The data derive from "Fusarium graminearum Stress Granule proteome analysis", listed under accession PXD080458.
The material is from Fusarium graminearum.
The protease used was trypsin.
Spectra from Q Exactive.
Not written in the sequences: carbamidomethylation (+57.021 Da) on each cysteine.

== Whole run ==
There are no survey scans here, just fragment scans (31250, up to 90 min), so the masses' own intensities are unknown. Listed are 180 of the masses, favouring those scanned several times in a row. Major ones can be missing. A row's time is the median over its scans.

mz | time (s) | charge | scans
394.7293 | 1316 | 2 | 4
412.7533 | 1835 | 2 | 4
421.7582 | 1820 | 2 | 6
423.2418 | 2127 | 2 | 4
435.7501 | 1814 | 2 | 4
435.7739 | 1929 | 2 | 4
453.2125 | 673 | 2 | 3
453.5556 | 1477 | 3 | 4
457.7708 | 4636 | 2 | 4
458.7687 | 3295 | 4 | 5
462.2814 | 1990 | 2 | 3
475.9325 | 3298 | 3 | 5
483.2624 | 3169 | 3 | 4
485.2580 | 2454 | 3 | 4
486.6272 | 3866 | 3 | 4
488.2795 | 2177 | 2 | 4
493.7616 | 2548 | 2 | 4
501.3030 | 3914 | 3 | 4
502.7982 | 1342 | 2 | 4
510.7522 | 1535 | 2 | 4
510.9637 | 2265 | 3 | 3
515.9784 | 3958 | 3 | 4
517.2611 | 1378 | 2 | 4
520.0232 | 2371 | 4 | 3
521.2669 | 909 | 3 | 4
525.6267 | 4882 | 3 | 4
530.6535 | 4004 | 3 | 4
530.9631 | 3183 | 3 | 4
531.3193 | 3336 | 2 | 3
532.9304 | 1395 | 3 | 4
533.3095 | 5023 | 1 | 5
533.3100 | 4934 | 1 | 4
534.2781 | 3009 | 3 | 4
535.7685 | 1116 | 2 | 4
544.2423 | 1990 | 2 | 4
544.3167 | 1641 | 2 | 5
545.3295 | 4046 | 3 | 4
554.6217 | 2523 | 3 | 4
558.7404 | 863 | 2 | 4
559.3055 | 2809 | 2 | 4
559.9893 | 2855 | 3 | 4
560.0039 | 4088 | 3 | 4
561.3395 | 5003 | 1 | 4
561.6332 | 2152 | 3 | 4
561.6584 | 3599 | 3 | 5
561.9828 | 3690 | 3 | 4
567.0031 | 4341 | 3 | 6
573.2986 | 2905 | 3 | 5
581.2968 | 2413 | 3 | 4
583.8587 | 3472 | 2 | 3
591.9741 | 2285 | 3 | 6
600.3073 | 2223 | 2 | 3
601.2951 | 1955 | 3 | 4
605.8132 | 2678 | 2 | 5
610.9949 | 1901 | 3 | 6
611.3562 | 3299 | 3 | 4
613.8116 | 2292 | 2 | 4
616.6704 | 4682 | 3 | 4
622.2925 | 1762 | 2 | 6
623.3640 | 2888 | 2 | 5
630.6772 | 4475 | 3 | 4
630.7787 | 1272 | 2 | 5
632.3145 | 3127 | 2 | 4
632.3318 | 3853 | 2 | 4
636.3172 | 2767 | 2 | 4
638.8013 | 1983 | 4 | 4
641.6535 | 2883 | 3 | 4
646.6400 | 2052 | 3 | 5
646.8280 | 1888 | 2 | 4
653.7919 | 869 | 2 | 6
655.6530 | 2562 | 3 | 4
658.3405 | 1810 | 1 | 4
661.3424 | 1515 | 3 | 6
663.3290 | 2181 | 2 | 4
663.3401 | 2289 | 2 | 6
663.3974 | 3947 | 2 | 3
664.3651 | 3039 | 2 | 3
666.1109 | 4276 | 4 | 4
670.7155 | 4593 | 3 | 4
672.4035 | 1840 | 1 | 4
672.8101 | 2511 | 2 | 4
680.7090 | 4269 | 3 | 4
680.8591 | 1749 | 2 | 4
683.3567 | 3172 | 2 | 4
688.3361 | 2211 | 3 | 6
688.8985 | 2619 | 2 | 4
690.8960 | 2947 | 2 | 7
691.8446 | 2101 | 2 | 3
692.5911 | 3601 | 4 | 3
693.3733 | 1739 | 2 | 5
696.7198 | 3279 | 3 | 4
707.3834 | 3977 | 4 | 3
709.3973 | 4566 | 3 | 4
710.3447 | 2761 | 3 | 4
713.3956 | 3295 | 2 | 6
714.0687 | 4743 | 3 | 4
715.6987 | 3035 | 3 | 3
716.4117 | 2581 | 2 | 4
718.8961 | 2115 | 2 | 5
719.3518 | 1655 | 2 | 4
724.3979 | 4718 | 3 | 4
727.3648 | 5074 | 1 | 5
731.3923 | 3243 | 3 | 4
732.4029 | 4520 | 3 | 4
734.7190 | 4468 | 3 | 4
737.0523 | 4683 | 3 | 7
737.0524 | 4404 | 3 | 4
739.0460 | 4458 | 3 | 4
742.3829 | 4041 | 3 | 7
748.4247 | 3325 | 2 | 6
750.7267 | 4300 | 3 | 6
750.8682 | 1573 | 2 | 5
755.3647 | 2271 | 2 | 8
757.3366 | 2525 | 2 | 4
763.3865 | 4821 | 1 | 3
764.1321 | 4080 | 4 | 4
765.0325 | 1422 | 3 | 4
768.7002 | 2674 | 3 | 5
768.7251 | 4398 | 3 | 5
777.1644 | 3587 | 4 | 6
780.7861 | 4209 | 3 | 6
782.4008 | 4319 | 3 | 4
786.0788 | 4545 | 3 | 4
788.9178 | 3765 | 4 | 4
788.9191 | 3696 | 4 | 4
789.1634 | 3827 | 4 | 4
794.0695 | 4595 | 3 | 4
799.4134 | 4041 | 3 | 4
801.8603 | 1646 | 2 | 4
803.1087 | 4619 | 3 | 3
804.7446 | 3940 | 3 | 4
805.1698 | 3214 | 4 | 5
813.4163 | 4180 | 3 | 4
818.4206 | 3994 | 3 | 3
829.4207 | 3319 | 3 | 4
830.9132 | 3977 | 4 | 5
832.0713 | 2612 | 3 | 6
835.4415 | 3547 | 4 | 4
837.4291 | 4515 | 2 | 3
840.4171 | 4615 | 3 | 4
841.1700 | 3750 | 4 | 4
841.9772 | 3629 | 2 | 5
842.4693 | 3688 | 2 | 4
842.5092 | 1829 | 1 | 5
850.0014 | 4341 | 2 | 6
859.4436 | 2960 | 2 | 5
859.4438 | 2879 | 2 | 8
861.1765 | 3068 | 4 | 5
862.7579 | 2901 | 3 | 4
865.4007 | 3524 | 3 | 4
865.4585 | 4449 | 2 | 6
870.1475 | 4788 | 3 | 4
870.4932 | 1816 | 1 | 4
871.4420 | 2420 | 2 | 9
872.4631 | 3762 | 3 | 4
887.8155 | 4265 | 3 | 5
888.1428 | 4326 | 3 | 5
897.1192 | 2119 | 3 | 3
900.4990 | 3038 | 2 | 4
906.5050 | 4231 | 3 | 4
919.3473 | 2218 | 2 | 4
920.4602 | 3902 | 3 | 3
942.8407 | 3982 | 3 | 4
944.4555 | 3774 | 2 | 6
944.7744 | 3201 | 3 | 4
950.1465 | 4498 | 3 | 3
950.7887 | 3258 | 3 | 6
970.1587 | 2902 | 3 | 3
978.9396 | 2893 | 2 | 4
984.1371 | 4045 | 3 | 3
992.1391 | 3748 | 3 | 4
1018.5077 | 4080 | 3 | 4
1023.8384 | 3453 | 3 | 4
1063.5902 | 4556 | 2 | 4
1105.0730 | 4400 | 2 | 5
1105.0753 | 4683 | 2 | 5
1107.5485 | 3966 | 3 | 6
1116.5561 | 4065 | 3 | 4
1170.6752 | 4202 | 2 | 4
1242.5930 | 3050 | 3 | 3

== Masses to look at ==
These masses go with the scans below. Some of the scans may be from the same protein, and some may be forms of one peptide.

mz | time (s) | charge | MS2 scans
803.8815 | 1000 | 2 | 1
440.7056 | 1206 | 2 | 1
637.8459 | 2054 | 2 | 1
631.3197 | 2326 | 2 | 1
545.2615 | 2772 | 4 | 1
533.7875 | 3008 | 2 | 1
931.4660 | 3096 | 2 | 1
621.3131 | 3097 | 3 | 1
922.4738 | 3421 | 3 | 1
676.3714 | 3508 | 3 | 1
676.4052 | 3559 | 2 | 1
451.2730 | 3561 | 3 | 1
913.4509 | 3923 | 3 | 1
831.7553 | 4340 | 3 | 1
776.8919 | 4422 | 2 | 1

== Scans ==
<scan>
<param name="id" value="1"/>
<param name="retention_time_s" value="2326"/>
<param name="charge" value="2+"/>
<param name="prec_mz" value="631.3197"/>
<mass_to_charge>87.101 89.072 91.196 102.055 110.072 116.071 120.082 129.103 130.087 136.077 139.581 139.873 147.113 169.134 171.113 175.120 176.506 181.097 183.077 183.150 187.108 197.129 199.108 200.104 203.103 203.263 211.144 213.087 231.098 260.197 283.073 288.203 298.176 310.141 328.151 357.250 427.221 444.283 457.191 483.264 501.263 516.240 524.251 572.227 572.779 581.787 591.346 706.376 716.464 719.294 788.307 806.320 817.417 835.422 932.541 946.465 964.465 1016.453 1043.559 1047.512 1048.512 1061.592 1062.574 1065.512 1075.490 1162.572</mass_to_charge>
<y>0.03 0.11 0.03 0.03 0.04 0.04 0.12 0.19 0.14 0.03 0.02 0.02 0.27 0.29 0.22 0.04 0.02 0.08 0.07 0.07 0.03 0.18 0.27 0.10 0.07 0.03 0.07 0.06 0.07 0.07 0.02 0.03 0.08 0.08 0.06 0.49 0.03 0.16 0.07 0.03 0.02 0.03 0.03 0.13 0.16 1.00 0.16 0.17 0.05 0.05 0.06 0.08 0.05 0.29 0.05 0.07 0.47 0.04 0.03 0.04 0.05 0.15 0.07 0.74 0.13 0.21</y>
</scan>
Candidates, best first:
1) VPTEEDFSPLK - 99%
Annotated peaks: 102.055 imm(E), 120.082 imm(F), 129.103 y1-H2O, 130.087 y1-NH3, 147.113 y1, 169.134 a2, 171.113 PT-CO internal, 181.097 PT-H2O internal, 183.150 PL-CO internal, 197.129 b2, 199.108 PT internal, 203.103 TE-CO internal, 211.144 PL internal, 213.087 TE-H2O internal, 231.098 TE internal, 260.197 y2, 298.176 b3, 310.141 PTE-H2O internal, 328.151 PTE internal, 357.250 y3, 427.221 b4, 444.283 y4, 457.191 PTEE internal, 524.251 y9-H2O++, 572.779 y10-H2O++, 581.787 y10++, 591.346 y5, 706.376 y6, 719.294 PTEEDF internal, 817.417 y7-H2O, 835.422 y7, 964.465 y8, 1065.512 y9, 1162.572 y10

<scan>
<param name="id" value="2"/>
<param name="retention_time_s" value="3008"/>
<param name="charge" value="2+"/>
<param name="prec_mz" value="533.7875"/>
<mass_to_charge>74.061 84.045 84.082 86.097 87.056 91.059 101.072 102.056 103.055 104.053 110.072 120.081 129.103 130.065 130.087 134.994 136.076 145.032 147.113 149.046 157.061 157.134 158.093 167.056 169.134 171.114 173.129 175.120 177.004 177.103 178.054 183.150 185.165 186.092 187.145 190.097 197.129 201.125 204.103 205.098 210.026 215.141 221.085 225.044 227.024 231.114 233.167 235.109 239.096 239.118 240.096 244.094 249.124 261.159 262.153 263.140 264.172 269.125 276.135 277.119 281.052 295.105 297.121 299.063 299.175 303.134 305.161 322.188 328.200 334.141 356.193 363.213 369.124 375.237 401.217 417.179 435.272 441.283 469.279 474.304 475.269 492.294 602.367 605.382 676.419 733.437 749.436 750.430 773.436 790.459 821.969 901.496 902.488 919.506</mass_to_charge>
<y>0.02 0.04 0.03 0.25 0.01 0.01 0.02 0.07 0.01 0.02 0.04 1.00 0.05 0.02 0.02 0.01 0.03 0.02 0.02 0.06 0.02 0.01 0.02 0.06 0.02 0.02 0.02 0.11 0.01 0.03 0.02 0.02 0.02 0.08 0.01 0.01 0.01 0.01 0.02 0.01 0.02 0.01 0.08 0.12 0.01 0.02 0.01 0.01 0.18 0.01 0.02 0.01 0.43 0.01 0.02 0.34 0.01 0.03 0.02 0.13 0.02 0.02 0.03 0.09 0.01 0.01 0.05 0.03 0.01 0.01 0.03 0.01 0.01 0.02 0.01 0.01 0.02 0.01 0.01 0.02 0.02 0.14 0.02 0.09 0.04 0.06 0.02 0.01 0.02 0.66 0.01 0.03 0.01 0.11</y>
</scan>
Candidates, best first:
1) FEGGALGIFR - 99%
Annotated peaks: 84.045 imm(E-H2O), 86.097 imm(L/I), 102.056 imm(E), 120.081 imm(F), 158.093 y1-NH3, 171.114 LG internal, 175.120 y1, 233.167 IF-CO internal, 244.094 EGG internal, 249.124 a2, 261.159 IF internal, 277.119 b2, 299.175 GGAL internal, 305.161 y2-NH3, 322.188 y2, 334.141 b3, 435.272 y3, 475.269 y4-NH3, 492.294 y4, 605.382 y5, 676.419 y6, 733.437 y7, 773.436 y8-NH3, 790.459 y8, 901.496 y9-H2O, 919.506 y9

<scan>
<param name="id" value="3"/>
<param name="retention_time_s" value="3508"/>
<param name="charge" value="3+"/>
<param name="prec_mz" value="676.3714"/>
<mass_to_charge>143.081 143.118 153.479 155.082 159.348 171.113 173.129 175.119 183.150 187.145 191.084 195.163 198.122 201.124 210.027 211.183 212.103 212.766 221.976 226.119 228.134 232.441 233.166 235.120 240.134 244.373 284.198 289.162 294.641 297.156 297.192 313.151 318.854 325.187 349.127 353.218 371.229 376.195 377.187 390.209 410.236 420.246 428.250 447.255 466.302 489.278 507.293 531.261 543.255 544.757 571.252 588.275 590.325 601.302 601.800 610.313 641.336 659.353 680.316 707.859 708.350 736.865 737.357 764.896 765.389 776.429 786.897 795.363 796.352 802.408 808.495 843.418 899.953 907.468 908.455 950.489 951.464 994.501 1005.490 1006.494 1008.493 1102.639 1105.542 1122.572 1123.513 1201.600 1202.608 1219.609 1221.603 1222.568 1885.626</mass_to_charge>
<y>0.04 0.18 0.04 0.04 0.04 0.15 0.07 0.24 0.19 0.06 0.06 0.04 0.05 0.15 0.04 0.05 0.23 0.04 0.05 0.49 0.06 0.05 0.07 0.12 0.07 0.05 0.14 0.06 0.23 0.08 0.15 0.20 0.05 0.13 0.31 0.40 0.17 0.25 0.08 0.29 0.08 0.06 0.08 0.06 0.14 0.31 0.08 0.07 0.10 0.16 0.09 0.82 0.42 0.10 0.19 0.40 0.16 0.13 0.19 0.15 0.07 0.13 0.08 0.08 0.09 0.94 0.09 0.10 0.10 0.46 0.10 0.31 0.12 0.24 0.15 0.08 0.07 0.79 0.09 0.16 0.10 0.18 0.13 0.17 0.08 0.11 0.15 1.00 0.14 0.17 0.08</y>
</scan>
Candidates, best first:
1) GLISLGGPLPQSMVSTVTNR - 99%
Annotated peaks: 143.118 a2, 155.082 GP internal, 171.113 b2, 173.129 IS-CO internal, 175.119 y1, 198.122 PQ-CO internal, 201.124 IS internal, 212.103 GGP internal, 226.119 PQ internal, 228.134 LGG internal, 284.198 b3, 289.162 y2, 313.151 PQS internal, 325.187 LGGP internal, 353.218 b4-H2O, 371.229 b4, 390.209 y3, 466.302 b5-H2O, 489.278 y4, 590.325 y5, 601.302 y11-H2O++, 601.800 y11-NH3++, 610.313 y11++, 659.353 y6-H2O, 776.429 y7, 808.495 b9, 907.468 y8, 994.501 y9, 1105.542 y10-NH3, 1201.600 y11-H2O, 1202.608 y11-H2O 13C, 1219.609 y11

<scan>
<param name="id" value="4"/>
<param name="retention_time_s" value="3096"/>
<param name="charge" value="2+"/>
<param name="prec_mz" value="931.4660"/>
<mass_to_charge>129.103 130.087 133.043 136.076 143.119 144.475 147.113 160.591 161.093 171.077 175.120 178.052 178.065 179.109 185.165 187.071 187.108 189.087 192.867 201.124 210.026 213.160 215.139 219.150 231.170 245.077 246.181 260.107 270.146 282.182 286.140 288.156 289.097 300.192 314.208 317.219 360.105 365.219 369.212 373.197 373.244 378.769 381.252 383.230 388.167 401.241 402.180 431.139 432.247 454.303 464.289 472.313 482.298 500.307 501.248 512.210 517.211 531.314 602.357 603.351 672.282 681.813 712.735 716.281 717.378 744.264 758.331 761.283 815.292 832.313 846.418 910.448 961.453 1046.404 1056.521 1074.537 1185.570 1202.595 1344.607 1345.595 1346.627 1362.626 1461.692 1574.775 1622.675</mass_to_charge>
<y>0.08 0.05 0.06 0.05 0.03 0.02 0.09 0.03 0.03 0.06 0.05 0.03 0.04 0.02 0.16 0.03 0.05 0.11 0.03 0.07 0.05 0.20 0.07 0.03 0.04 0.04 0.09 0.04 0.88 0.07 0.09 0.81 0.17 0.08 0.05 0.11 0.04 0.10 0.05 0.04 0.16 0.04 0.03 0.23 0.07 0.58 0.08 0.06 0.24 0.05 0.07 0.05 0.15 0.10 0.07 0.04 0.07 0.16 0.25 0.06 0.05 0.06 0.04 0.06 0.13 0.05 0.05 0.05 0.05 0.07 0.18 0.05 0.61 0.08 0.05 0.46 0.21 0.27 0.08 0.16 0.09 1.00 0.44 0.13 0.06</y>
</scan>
Candidates, best first:
1) TSVLVCQLDEDAVDAVK - 99%
Annotated peaks: 129.103 y1-H2O, 130.087 y1-NH3, 133.043 imm(C(cam)), 147.113 y1, 161.093 a2, 171.077 b2-H2O, 185.165 VL-CO internal, 187.071 DA internal, 187.108 SV internal, 189.087 b2, 213.160 VL internal, 245.077 DE internal, 246.181 y2, 260.107 VC internal, 270.146 b3-H2O, 286.140 DAV internal, 288.156 b3, 289.097 CQ internal, 300.192 y3-NH3, 317.219 y3, 360.105 DED internal, 373.244 a4, 383.230 b4-H2O, 388.167 VCQ internal, 401.241 b4, 402.180 CQL internal, 431.139 DEDA internal, 432.247 y4, 472.313 a5, 482.298 b5-H2O, 500.307 b5, 501.248 LVCQ internal, 517.211 CQLD internal, 531.314 y5, 602.357 y6, 681.813 y12++, 717.378 y7, 846.418 y8, 961.453 y9, 1056.521 y10-H2O, 1074.537 y10, 1185.570 y11-NH3, 1202.595 y11, 1344.607 y12-H2O, 1345.595 y12-NH3, 1362.626 y12, 1461.692 y13, 1574.775 y14

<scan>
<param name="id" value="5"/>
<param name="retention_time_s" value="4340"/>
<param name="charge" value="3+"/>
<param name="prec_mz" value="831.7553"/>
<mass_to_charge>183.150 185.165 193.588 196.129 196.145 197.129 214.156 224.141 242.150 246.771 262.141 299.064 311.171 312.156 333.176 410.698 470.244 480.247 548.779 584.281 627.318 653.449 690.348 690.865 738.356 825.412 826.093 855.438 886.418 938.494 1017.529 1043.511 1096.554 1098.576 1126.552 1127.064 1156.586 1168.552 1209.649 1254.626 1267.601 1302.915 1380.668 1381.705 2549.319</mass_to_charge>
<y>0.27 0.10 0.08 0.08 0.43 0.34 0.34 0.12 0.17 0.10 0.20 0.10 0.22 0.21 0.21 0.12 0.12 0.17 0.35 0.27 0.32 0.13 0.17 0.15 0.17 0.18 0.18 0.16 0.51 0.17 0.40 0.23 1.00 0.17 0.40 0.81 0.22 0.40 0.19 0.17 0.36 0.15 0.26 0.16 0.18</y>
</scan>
Candidates, best first:
1) QLSMPIDRDEVLPLMQFFADK - 90%
Annotated peaks: 214.156 a2, 224.141 b2-H2O, 242.150 b2, 262.141 y2, 311.171 b3-H2O, 312.156 b3-NH3, 333.176 y3, 470.244 PLMQ internal, 480.247 y4, 548.779 y9++, 584.281 b10-H2O++, 627.318 y5, 690.348 b12-H2O++, 738.356 y6-NH3, 826.093 p-NH3+++, 886.418 y7, 1017.529 y17++, 1096.554 y9, 1126.552 y19++, 1168.552 b10-NH3, 1209.649 y10, 1267.601 b11-NH3, 1380.668 b12-NH3

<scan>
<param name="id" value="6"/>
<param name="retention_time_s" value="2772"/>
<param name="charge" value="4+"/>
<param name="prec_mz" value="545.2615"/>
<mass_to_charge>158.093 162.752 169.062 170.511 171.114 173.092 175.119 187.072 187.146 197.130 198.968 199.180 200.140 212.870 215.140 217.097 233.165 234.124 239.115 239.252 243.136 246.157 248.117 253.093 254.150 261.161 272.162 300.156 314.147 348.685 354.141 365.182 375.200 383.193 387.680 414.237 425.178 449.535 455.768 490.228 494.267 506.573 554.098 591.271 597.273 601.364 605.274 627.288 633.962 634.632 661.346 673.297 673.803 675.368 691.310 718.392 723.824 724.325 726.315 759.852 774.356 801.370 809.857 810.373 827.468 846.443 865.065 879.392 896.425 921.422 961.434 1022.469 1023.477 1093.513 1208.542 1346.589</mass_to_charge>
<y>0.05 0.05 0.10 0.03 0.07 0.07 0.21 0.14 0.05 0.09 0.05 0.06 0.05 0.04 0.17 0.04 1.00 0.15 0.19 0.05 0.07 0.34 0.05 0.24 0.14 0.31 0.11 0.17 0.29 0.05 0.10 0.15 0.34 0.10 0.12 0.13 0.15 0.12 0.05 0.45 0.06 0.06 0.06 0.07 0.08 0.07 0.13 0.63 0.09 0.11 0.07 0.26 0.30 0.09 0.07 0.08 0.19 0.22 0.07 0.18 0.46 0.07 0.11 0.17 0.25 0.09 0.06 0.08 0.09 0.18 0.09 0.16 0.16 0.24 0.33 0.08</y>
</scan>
Candidates, best first:
1) FLEGLTATHDATFFHDEAR - 99%
Annotated peaks: 158.093 y1-NH3, 169.062 EG-H2O internal, 171.114 GL internal, 173.092 TA internal, 175.119 y1, 187.072 EG internal, 187.146 LT-CO internal, 197.130 LT-H2O internal, 215.140 LT internal, 233.165 a2, 239.115 TH internal, 243.136 LE internal, 246.157 y2, 253.093 HD internal, 254.150 GLT-H2O internal, 261.161 b2, 272.162 GLT internal, 300.156 LEG internal, 314.147 y5++, 354.141 THD internal, 375.200 y3, 387.680 y6++, 425.178 ATHD internal, 490.228 y4, 506.573 y13+++, 627.288 y5, 673.297 y11++, 673.803 y11++ 13C, 723.824 y12++, 724.325 y12++ 13C, 774.356 y6, 809.857 y14++, 921.422 y7, 1022.469 y8, 1023.477 y8 13C, 1093.513 y9, 1208.542 y10

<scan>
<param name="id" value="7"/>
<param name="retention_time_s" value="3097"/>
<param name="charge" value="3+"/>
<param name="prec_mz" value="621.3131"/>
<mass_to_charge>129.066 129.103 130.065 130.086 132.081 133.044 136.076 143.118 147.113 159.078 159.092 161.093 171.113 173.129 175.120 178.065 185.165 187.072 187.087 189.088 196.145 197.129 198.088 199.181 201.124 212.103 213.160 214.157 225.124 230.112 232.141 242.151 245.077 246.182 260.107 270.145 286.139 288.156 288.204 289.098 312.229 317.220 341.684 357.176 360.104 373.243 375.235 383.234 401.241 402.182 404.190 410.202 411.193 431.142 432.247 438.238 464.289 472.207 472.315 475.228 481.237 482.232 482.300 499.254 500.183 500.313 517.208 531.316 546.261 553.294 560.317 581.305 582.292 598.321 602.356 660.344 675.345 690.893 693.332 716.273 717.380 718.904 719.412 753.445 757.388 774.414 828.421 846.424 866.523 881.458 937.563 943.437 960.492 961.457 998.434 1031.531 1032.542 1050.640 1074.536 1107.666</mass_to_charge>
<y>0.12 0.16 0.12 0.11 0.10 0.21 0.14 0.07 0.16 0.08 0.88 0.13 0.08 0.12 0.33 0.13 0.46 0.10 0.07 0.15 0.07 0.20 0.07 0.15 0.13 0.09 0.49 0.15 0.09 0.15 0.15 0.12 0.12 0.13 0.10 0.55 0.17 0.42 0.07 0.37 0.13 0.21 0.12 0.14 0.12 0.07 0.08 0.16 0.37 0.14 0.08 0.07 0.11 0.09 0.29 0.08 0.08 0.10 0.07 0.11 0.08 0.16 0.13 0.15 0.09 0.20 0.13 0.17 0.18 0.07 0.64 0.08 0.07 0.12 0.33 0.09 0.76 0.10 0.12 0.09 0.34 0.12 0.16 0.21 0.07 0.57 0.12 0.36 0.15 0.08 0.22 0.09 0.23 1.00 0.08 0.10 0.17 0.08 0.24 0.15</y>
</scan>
Same neutral mass as scan 4, at another charge and at about the same time. The peaks in common include scan 4's y3, y4, y5, y6, y7, y8, y9 and y10.
Candidates, best first:
1) TSVLVCQLDEDAVDAVK - 99%
Annotated peaks: 129.103 y1-H2O, 130.086 y1-NH3, 133.044 imm(C(cam)), 147.113 y1, 161.093 a2, 189.088 b2, 246.182 y2, 270.145 b3-H2O, 286.139 DAV internal, 288.156 b3, 312.229 VLV internal, 317.220 y3, 357.176 QLD internal, 360.104 DED internal, 373.243 a4, 383.234 b4-H2O, 401.241 b4, 402.182 CQL internal, 431.142 DEDA internal, 432.247 y4, 472.315 a5, 482.300 b5-H2O, 500.313 b5, 517.208 CQLD internal, 531.316 y5, 602.356 y6, 660.344 b6, 717.380 y7, 828.421 y8-H2O, 846.424 y8, 943.437 y9-H2O, 961.457 y9, 1074.536 y10
Apparently also in the isolation window: QIADAVTQAWVDGQSLR [z=3] - 175.120 y1, 242.151 b2, 288.204 y2, 375.235 y3, 499.254 b5, 560.317 y5, 598.321 b6, 675.345 y6, 774.414 y7, 960.492 y8, 1031.531 y9

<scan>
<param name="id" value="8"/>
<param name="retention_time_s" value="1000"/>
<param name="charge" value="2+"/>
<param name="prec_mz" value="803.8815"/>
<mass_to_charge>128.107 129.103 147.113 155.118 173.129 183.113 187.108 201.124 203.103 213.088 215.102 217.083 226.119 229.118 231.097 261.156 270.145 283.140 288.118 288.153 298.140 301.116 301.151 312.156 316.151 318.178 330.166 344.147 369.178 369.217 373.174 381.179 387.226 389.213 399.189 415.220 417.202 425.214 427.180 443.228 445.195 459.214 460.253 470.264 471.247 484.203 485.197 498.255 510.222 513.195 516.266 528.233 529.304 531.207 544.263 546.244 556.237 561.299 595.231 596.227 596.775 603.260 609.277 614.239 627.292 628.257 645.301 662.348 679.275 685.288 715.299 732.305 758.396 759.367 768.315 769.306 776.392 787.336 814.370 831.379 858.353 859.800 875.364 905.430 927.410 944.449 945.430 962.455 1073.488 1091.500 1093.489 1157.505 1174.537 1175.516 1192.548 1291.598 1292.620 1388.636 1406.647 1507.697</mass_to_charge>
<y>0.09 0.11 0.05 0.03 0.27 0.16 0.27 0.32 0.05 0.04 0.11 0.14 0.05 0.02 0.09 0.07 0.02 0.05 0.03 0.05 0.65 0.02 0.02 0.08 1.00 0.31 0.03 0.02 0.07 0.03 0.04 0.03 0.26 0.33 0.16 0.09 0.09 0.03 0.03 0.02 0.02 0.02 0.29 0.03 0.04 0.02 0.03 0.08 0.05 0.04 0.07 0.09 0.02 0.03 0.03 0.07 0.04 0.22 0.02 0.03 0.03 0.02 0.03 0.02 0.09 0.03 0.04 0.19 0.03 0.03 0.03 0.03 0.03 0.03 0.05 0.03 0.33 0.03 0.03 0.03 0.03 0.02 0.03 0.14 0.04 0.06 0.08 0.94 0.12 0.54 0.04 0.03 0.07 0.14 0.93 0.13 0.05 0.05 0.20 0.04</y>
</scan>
Candidates, best first:
1) VTDVTEGENTTAAGNK - 99%
Annotated peaks: 129.103 y1-H2O, 147.113 y1, 173.129 a2, 183.113 b2-H2O, 187.108 DV-CO internal, 201.124 b2, 203.103 TT internal, 213.088 TE-H2O internal, 215.102 DV internal, 217.083 TD internal, 231.097 TE internal, 261.156 y2, 288.118 TEG internal, 288.153 a3, 298.140 b3-H2O, 301.116 GEN internal, 301.151 y3-NH3, 312.156 VTE-H2O internal, 316.151 b3, 318.178 y3, 330.166 VTE internal, 387.226 a4, 389.213 y4, 415.220 b4, 443.228 y5-NH3, 445.195 DVTE internal, 460.253 y5, 498.255 b5-H2O, 516.266 b5, 561.299 y6, 596.775 y12++, 627.292 b6-H2O, 645.301 b6, 662.348 y7, 759.367 y8-NH3, 776.392 y8, 831.379 b8, 905.430 y9, 927.410 b9-H2O, 944.449 y10-H2O, 945.430 b9, 962.455 y10, 1073.488 y11-H2O, 1091.500 y11, 1174.537 y12-H2O, 1175.516 y12-NH3, 1192.548 y12, 1291.598 y13, 1388.636 y14-H2O, 1406.647 y14, 1507.697 y15

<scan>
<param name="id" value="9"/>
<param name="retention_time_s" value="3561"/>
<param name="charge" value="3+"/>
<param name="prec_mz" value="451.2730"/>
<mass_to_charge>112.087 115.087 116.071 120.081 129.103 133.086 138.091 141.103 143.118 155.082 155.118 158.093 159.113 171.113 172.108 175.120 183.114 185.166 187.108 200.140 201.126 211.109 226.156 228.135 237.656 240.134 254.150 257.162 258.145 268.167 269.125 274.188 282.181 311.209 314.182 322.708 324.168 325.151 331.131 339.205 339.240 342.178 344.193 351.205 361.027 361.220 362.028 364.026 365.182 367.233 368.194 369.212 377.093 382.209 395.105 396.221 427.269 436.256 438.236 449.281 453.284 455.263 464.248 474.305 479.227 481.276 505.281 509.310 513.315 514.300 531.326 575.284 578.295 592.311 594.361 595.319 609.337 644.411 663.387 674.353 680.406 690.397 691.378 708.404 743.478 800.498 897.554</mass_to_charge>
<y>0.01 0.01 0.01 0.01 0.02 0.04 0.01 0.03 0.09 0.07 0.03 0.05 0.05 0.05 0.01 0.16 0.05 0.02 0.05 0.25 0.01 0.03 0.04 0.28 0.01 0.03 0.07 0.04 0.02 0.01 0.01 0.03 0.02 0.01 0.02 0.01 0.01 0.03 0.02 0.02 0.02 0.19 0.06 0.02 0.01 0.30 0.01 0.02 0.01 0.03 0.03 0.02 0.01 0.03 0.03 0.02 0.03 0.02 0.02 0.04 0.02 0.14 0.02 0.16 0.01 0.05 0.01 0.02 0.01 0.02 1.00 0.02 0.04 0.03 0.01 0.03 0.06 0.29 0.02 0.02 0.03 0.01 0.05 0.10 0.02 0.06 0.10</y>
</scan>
Candidates, best first:
1) NLNLPGVLGISVR - 99%
Annotated peaks: 112.087 imm(R-NH3), 143.118 LG-CO internal, 155.082 PG internal, 158.093 y1-NH3, 159.113 SV-CO internal, 171.113 LG internal, 172.108 y3-H2O++, 175.120 y1, 183.114 IS-H2O internal, 187.108 SV internal, 200.140 a2, 201.126 IS internal, 211.109 b2-NH3, 228.135 b2, 237.656 y4++, 240.134 GIS-H2O internal, 254.150 PGV internal, 257.162 y2-NH3, 258.145 GIS internal, 268.167 LPG internal, 274.188 y2, 314.182 a3, 322.708 y6++, 324.168 b3-H2O, 325.151 b3-NH3, 342.178 b3, 344.193 y3-NH3, 361.220 y3, 367.233 LPGV internal, 382.209 NLPG internal, 427.269 a4, 438.236 b4-NH3, 449.281 y9++, 455.263 b4, 474.305 y4, 513.315 y5-H2O, 514.300 y5-NH3, 531.326 y5, 592.311 b6-NH3, 609.337 b6, 644.411 y6, 680.406 a7, 690.397 b7-H2O, 691.378 b7-NH3, 708.404 b7, 743.478 y7, 800.498 y8, 897.554 y9

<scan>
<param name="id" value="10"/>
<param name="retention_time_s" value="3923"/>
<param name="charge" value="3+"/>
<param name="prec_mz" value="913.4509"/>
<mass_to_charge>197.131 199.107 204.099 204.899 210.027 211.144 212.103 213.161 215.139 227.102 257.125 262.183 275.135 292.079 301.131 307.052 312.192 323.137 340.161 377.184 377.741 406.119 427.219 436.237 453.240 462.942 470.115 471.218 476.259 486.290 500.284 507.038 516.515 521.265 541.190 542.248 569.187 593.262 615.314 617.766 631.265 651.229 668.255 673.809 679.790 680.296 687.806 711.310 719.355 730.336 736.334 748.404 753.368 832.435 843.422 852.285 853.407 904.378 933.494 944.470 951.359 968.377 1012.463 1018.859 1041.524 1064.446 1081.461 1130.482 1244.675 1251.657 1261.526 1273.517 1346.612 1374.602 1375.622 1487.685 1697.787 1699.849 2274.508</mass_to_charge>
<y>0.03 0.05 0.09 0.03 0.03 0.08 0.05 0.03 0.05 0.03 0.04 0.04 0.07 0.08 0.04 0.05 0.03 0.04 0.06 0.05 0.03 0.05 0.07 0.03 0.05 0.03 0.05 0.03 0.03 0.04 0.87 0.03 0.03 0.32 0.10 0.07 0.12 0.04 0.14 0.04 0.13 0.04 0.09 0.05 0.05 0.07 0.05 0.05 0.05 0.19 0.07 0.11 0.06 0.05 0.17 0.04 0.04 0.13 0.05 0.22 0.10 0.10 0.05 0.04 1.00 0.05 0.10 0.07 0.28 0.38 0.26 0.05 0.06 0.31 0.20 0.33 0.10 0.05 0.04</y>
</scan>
Candidates, best first:
1) ITNFMCHPEMLLPIPTIDDPVER - 99%
Annotated peaks: 197.131 b2-H2O, 199.107 PT internal, 211.144 LP internal, 215.139 b2, 227.102 PE internal, 292.079 MC internal, 312.192 IPT internal, 427.219 PTID internal, 476.259 b4, 500.284 y4, 521.265 y9++, 542.248 PTIDD internal, 615.314 y5, 631.265 b10++, 687.806 b11++, 730.336 y6, 843.422 y7, 904.378 b7, 944.470 y8, 1041.524 y9, 1130.482 b9, 1251.657 y11, 1261.526 b10, 1346.612 a11, 1374.602 b11, 1487.685 b12

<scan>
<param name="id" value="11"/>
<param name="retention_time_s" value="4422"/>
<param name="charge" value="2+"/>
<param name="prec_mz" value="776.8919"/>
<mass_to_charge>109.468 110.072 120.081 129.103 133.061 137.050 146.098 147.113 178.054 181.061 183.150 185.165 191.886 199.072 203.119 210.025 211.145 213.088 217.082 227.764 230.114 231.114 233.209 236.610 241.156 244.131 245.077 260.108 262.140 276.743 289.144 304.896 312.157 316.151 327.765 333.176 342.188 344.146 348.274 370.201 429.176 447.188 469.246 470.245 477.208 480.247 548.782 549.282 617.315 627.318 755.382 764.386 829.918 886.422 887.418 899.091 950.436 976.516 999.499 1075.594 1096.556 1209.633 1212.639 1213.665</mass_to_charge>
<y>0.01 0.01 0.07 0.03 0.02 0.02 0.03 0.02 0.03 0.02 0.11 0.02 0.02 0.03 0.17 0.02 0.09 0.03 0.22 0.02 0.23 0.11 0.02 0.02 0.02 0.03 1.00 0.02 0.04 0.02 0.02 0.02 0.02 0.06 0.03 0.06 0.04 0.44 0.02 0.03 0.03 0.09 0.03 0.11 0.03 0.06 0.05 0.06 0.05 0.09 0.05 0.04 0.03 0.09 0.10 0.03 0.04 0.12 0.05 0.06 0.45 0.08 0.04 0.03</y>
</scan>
Against scan 5, the neutral mass is about 940.47 Da lighter. Shared peaks include scan 5's y2, y3, y4, y5, y7, y9, y9++ and y10.
Candidates, best first:
1) DEVLPLMQFFADK - 99%
Annotated peaks: 120.081 imm(F), 129.103 y1-H2O, 147.113 y1, 183.150 LP-CO internal, 211.145 LP internal, 217.082 a2, 244.131 y2-H2O, 245.077 b2, 260.108 MQ internal, 262.140 y2, 316.151 a3, 333.176 y3, 342.188 PLM internal, 344.146 b3, 470.245 PLMQ internal, 480.247 y4, 548.782 y9++, 549.282 y9++ 13C, 617.315 PLMQF internal, 627.318 y5, 755.382 y6, 764.386 PLMQFF internal, 886.422 y7, 999.499 y8, 1096.556 y9, 1209.633 y10

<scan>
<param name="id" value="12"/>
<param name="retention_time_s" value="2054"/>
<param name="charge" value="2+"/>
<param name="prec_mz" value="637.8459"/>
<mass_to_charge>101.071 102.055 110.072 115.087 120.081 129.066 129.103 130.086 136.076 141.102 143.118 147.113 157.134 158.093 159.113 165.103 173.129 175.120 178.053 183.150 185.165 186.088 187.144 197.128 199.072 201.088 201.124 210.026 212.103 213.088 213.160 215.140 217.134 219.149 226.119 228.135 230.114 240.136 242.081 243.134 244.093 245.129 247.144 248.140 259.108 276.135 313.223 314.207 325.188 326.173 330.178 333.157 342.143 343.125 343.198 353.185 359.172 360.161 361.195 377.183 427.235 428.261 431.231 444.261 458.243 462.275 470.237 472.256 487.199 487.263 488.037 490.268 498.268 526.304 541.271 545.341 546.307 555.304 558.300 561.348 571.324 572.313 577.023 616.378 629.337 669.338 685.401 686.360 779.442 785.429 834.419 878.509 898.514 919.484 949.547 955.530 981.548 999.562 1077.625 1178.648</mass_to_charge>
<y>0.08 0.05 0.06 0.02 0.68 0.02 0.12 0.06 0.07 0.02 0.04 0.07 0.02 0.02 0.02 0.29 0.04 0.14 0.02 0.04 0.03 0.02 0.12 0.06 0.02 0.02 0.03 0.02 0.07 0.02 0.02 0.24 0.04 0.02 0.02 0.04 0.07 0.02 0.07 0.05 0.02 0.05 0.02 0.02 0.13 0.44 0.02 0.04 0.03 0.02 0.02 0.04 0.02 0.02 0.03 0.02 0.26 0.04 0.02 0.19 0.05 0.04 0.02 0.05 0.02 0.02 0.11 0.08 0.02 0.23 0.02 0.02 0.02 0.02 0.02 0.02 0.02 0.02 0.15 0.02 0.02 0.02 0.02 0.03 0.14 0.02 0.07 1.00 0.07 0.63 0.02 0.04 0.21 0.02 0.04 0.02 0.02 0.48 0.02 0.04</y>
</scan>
Candidates, best first:
1) FQTLVGAAPAGSR - 99%
Annotated peaks: 101.071 imm(Q), 120.081 imm(F), 129.066 GA internal, 158.093 y1-NH3, 175.120 y1, 185.165 LV-CO internal, 187.144 TL-CO internal, 197.128 TL-H2O internal, 212.103 QT-H2O internal, 213.160 LV internal, 215.140 TL internal, 226.119 PAG internal, 228.135 VGA internal, 230.114 QT internal, 240.136 AAP internal, 248.140 a2, 259.108 b2-NH3, 276.135 b2, 314.207 TLV internal, 325.188 QTL-H2O internal, 343.198 QTL internal, 359.172 b3-H2O, 377.183 b3, 462.275 a4, 470.237 y5-NH3, 472.256 b4-H2O, 487.263 y5, 490.268 b4, 541.271 y6-NH3, 555.304 y12-H2O++, 558.300 y6, 571.324 b5-H2O, 572.313 b5-NH3, 629.337 y7, 669.338 y8-NH3, 686.360 y8, 785.429 y9, 898.514 y10, 981.548 y11-H2O, 999.562 y11

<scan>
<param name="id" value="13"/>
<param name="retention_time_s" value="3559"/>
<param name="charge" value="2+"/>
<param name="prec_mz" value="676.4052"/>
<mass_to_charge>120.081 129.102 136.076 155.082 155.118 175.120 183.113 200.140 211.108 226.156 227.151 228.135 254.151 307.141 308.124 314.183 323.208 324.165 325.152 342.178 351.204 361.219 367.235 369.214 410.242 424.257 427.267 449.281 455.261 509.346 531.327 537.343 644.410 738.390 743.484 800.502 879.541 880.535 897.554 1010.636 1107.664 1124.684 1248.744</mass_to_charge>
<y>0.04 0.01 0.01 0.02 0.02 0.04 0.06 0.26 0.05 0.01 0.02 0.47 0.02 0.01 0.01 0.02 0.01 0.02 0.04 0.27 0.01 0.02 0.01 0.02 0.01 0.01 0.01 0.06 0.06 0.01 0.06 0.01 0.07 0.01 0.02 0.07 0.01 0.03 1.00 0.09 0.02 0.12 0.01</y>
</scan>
Same neutral mass as scan 9, in a different charge state and at about the same time. Recurring here: that scan's y1, y3, y5, y6, y7, y8, y9 and y9++.
Candidates, best first:
1) NLNLPGVLGISVR - 99%
Annotated peaks: 155.082 PG internal, 175.120 y1, 200.140 a2, 211.108 b2-NH3, 228.135 b2, 254.151 PGV internal, 314.183 a3, 324.165 b3-H2O, 325.152 b3-NH3, 342.178 b3, 361.219 y3, 367.235 LPGV internal, 424.257 PGVLG internal, 427.267 a4, 449.281 y9++, 455.261 b4, 531.327 y5, 537.343 PGVLGI internal, 644.410 y6, 743.484 y7, 800.502 y8, 879.541 y9-H2O, 880.535 y9-NH3, 897.554 y9, 1010.636 y10, 1107.664 y11-NH3, 1124.684 y11

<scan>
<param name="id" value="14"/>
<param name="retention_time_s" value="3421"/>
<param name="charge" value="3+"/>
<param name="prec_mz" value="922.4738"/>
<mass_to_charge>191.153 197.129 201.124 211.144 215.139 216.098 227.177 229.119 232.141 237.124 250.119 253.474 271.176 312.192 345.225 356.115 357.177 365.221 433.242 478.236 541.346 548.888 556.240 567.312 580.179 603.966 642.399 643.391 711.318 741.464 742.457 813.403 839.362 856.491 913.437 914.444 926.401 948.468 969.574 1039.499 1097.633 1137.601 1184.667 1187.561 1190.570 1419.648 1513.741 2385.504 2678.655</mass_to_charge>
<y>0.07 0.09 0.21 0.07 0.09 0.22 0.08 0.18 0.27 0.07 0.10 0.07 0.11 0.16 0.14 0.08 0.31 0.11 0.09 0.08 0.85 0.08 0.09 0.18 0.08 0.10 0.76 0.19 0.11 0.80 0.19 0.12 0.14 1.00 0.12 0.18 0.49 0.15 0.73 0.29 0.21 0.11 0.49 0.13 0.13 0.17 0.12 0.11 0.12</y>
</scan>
Candidates, best first:
1) LDQPLTYTGSLDNYSQLDVTPVIGR - 99%
Annotated peaks: 197.129 PV internal, 201.124 a2, 211.144 PL internal, 215.139 LT internal, 216.098 SQ internal, 229.119 b2, 232.141 y2, 271.176 y5++, 312.192 PLT internal, 345.225 y3, 357.177 b3, 541.346 y5, 567.312 b5, 642.399 y6, 741.464 y7, 856.491 y8, 969.574 y9, 1097.633 y10, 1184.667 y11

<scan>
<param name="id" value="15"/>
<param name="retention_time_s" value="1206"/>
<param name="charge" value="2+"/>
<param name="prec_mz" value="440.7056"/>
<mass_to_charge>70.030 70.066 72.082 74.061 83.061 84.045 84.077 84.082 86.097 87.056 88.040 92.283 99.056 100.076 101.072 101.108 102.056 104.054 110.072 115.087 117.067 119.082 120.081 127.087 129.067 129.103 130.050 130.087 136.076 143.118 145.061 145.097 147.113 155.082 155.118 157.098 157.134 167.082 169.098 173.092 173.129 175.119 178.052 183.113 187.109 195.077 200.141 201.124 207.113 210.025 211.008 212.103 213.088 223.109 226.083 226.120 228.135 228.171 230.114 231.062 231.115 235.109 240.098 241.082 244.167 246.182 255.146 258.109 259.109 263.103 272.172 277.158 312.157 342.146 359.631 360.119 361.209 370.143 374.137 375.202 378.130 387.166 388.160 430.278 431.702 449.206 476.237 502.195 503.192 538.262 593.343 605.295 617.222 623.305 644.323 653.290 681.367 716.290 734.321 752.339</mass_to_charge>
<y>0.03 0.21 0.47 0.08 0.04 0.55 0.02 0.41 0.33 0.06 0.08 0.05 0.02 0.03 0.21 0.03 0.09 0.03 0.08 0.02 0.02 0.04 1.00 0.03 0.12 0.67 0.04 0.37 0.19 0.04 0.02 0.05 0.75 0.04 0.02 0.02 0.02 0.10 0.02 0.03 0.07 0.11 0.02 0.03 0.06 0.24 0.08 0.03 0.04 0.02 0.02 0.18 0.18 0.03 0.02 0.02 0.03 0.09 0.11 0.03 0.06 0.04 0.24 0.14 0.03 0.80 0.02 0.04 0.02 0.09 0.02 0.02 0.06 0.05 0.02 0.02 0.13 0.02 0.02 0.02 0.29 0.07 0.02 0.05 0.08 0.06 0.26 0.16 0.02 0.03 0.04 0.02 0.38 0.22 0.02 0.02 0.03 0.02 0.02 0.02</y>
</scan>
Candidates, best first:
1) QEFDDVK - 99%
Annotated peaks: 72.082 imm(V), 84.045 imm(E-H2O), 84.082 imm(K-NH3), 88.040 imm(D), 101.072 a1, 101.108 imm(K), 102.056 imm(E), 120.081 imm(F), 129.103 y1-H2O, 130.087 y1-NH3, 147.113 y1, 228.171 y2-H2O, 230.114 a2, 231.062 DD internal, 235.109 FD-CO internal, 240.098 b2-H2O, 241.082 b2-NH3, 246.182 y2, 258.109 b2, 263.103 FD internal, 312.157 y5++, 361.209 y3, 378.130 FDD internal, 387.166 b3-H2O, 431.702 p-H2O++, 476.237 y4, 502.195 b4-H2O, 605.295 y5-H2O, 617.222 b5-H2O, 623.305 y5, 716.290 b6-H2O

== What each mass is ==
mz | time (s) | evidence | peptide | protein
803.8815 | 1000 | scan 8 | VTDVTEGENTTAAGNK | LCCL domain-containing protein (A0A4E9E3X9)
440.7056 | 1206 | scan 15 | QEFDDVK | LCCL domain-containing protein (A0A4E9E3X9)
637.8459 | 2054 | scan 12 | FQTLVGAAPAGSR | PSD2
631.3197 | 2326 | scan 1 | VPTEEDFSPLK | LCCL domain-containing protein (A0A4E9E3X9)
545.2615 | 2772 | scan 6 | FLEGLTATHDATFFHDEAR | Uncharacterized protein (A0A4V6J935)
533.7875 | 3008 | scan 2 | FEGGALGIFR | PSD2
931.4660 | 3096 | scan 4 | TSVLVCQLDEDAVDAVK | LCCL domain-containing protein (A0A4E9E3X9)
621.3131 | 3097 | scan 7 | TSVLVCQLDEDAVDAVK | LCCL domain-containing protein (A0A4E9E3X9)
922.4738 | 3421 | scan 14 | LDQPLTYTGSLDNYSQLDVTPVIGR | Uncharacterized protein (A0A4V6J935)
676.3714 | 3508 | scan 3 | GLISLGGPLPQSMVSTVTNR | LCCL domain-containing protein (A0A4E9E3X9)
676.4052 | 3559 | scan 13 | NLNLPGVLGISVR | LCCL domain-containing protein (A0A4E9E3X9)
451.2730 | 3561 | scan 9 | NLNLPGVLGISVR | LCCL domain-containing protein (A0A4E9E3X9)
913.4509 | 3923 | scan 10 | ITNFMCHPEMLLPIPTIDDPVER | Oxysterol-binding protein (A0A2H3FMK9)
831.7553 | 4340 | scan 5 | QLSMPIDRDEVLPLMQFFADK | LCCL domain-containing protein (A0A4E9E3X9)
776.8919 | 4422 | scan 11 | DEVLPLMQFFADK | LCCL domain-containing protein (A0A4E9E3X9)

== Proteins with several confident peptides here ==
- Scans 1, 3, 4, 5, 7, 8, 9, 11, 13 and 15: 8 peptides of LCCL domain-containing protein (FUG_LOCUS421389, A0A4E9E3X9, Gibberella zeae). These scans cover residues 691-701, 740-752, 842-857, 861-880, 885-908 and 916-936 of its 941 residues.
- Scans 2 and 12: 2 peptides of Phosphatidylserine decarboxylase proenzyme 2 (PSD2, A0A4U9EJV6, Gibberella zeae). These scans cover residues 202-214 and 925-934 of its 1133 residues.
- Scans 6 and 14: 2 peptides of Uncharacterized protein (FUG_LOCUS826, A0A4V6J935, Gibberella zeae). These scans cover residues 24-48 and 202-220 of its 1284 residues.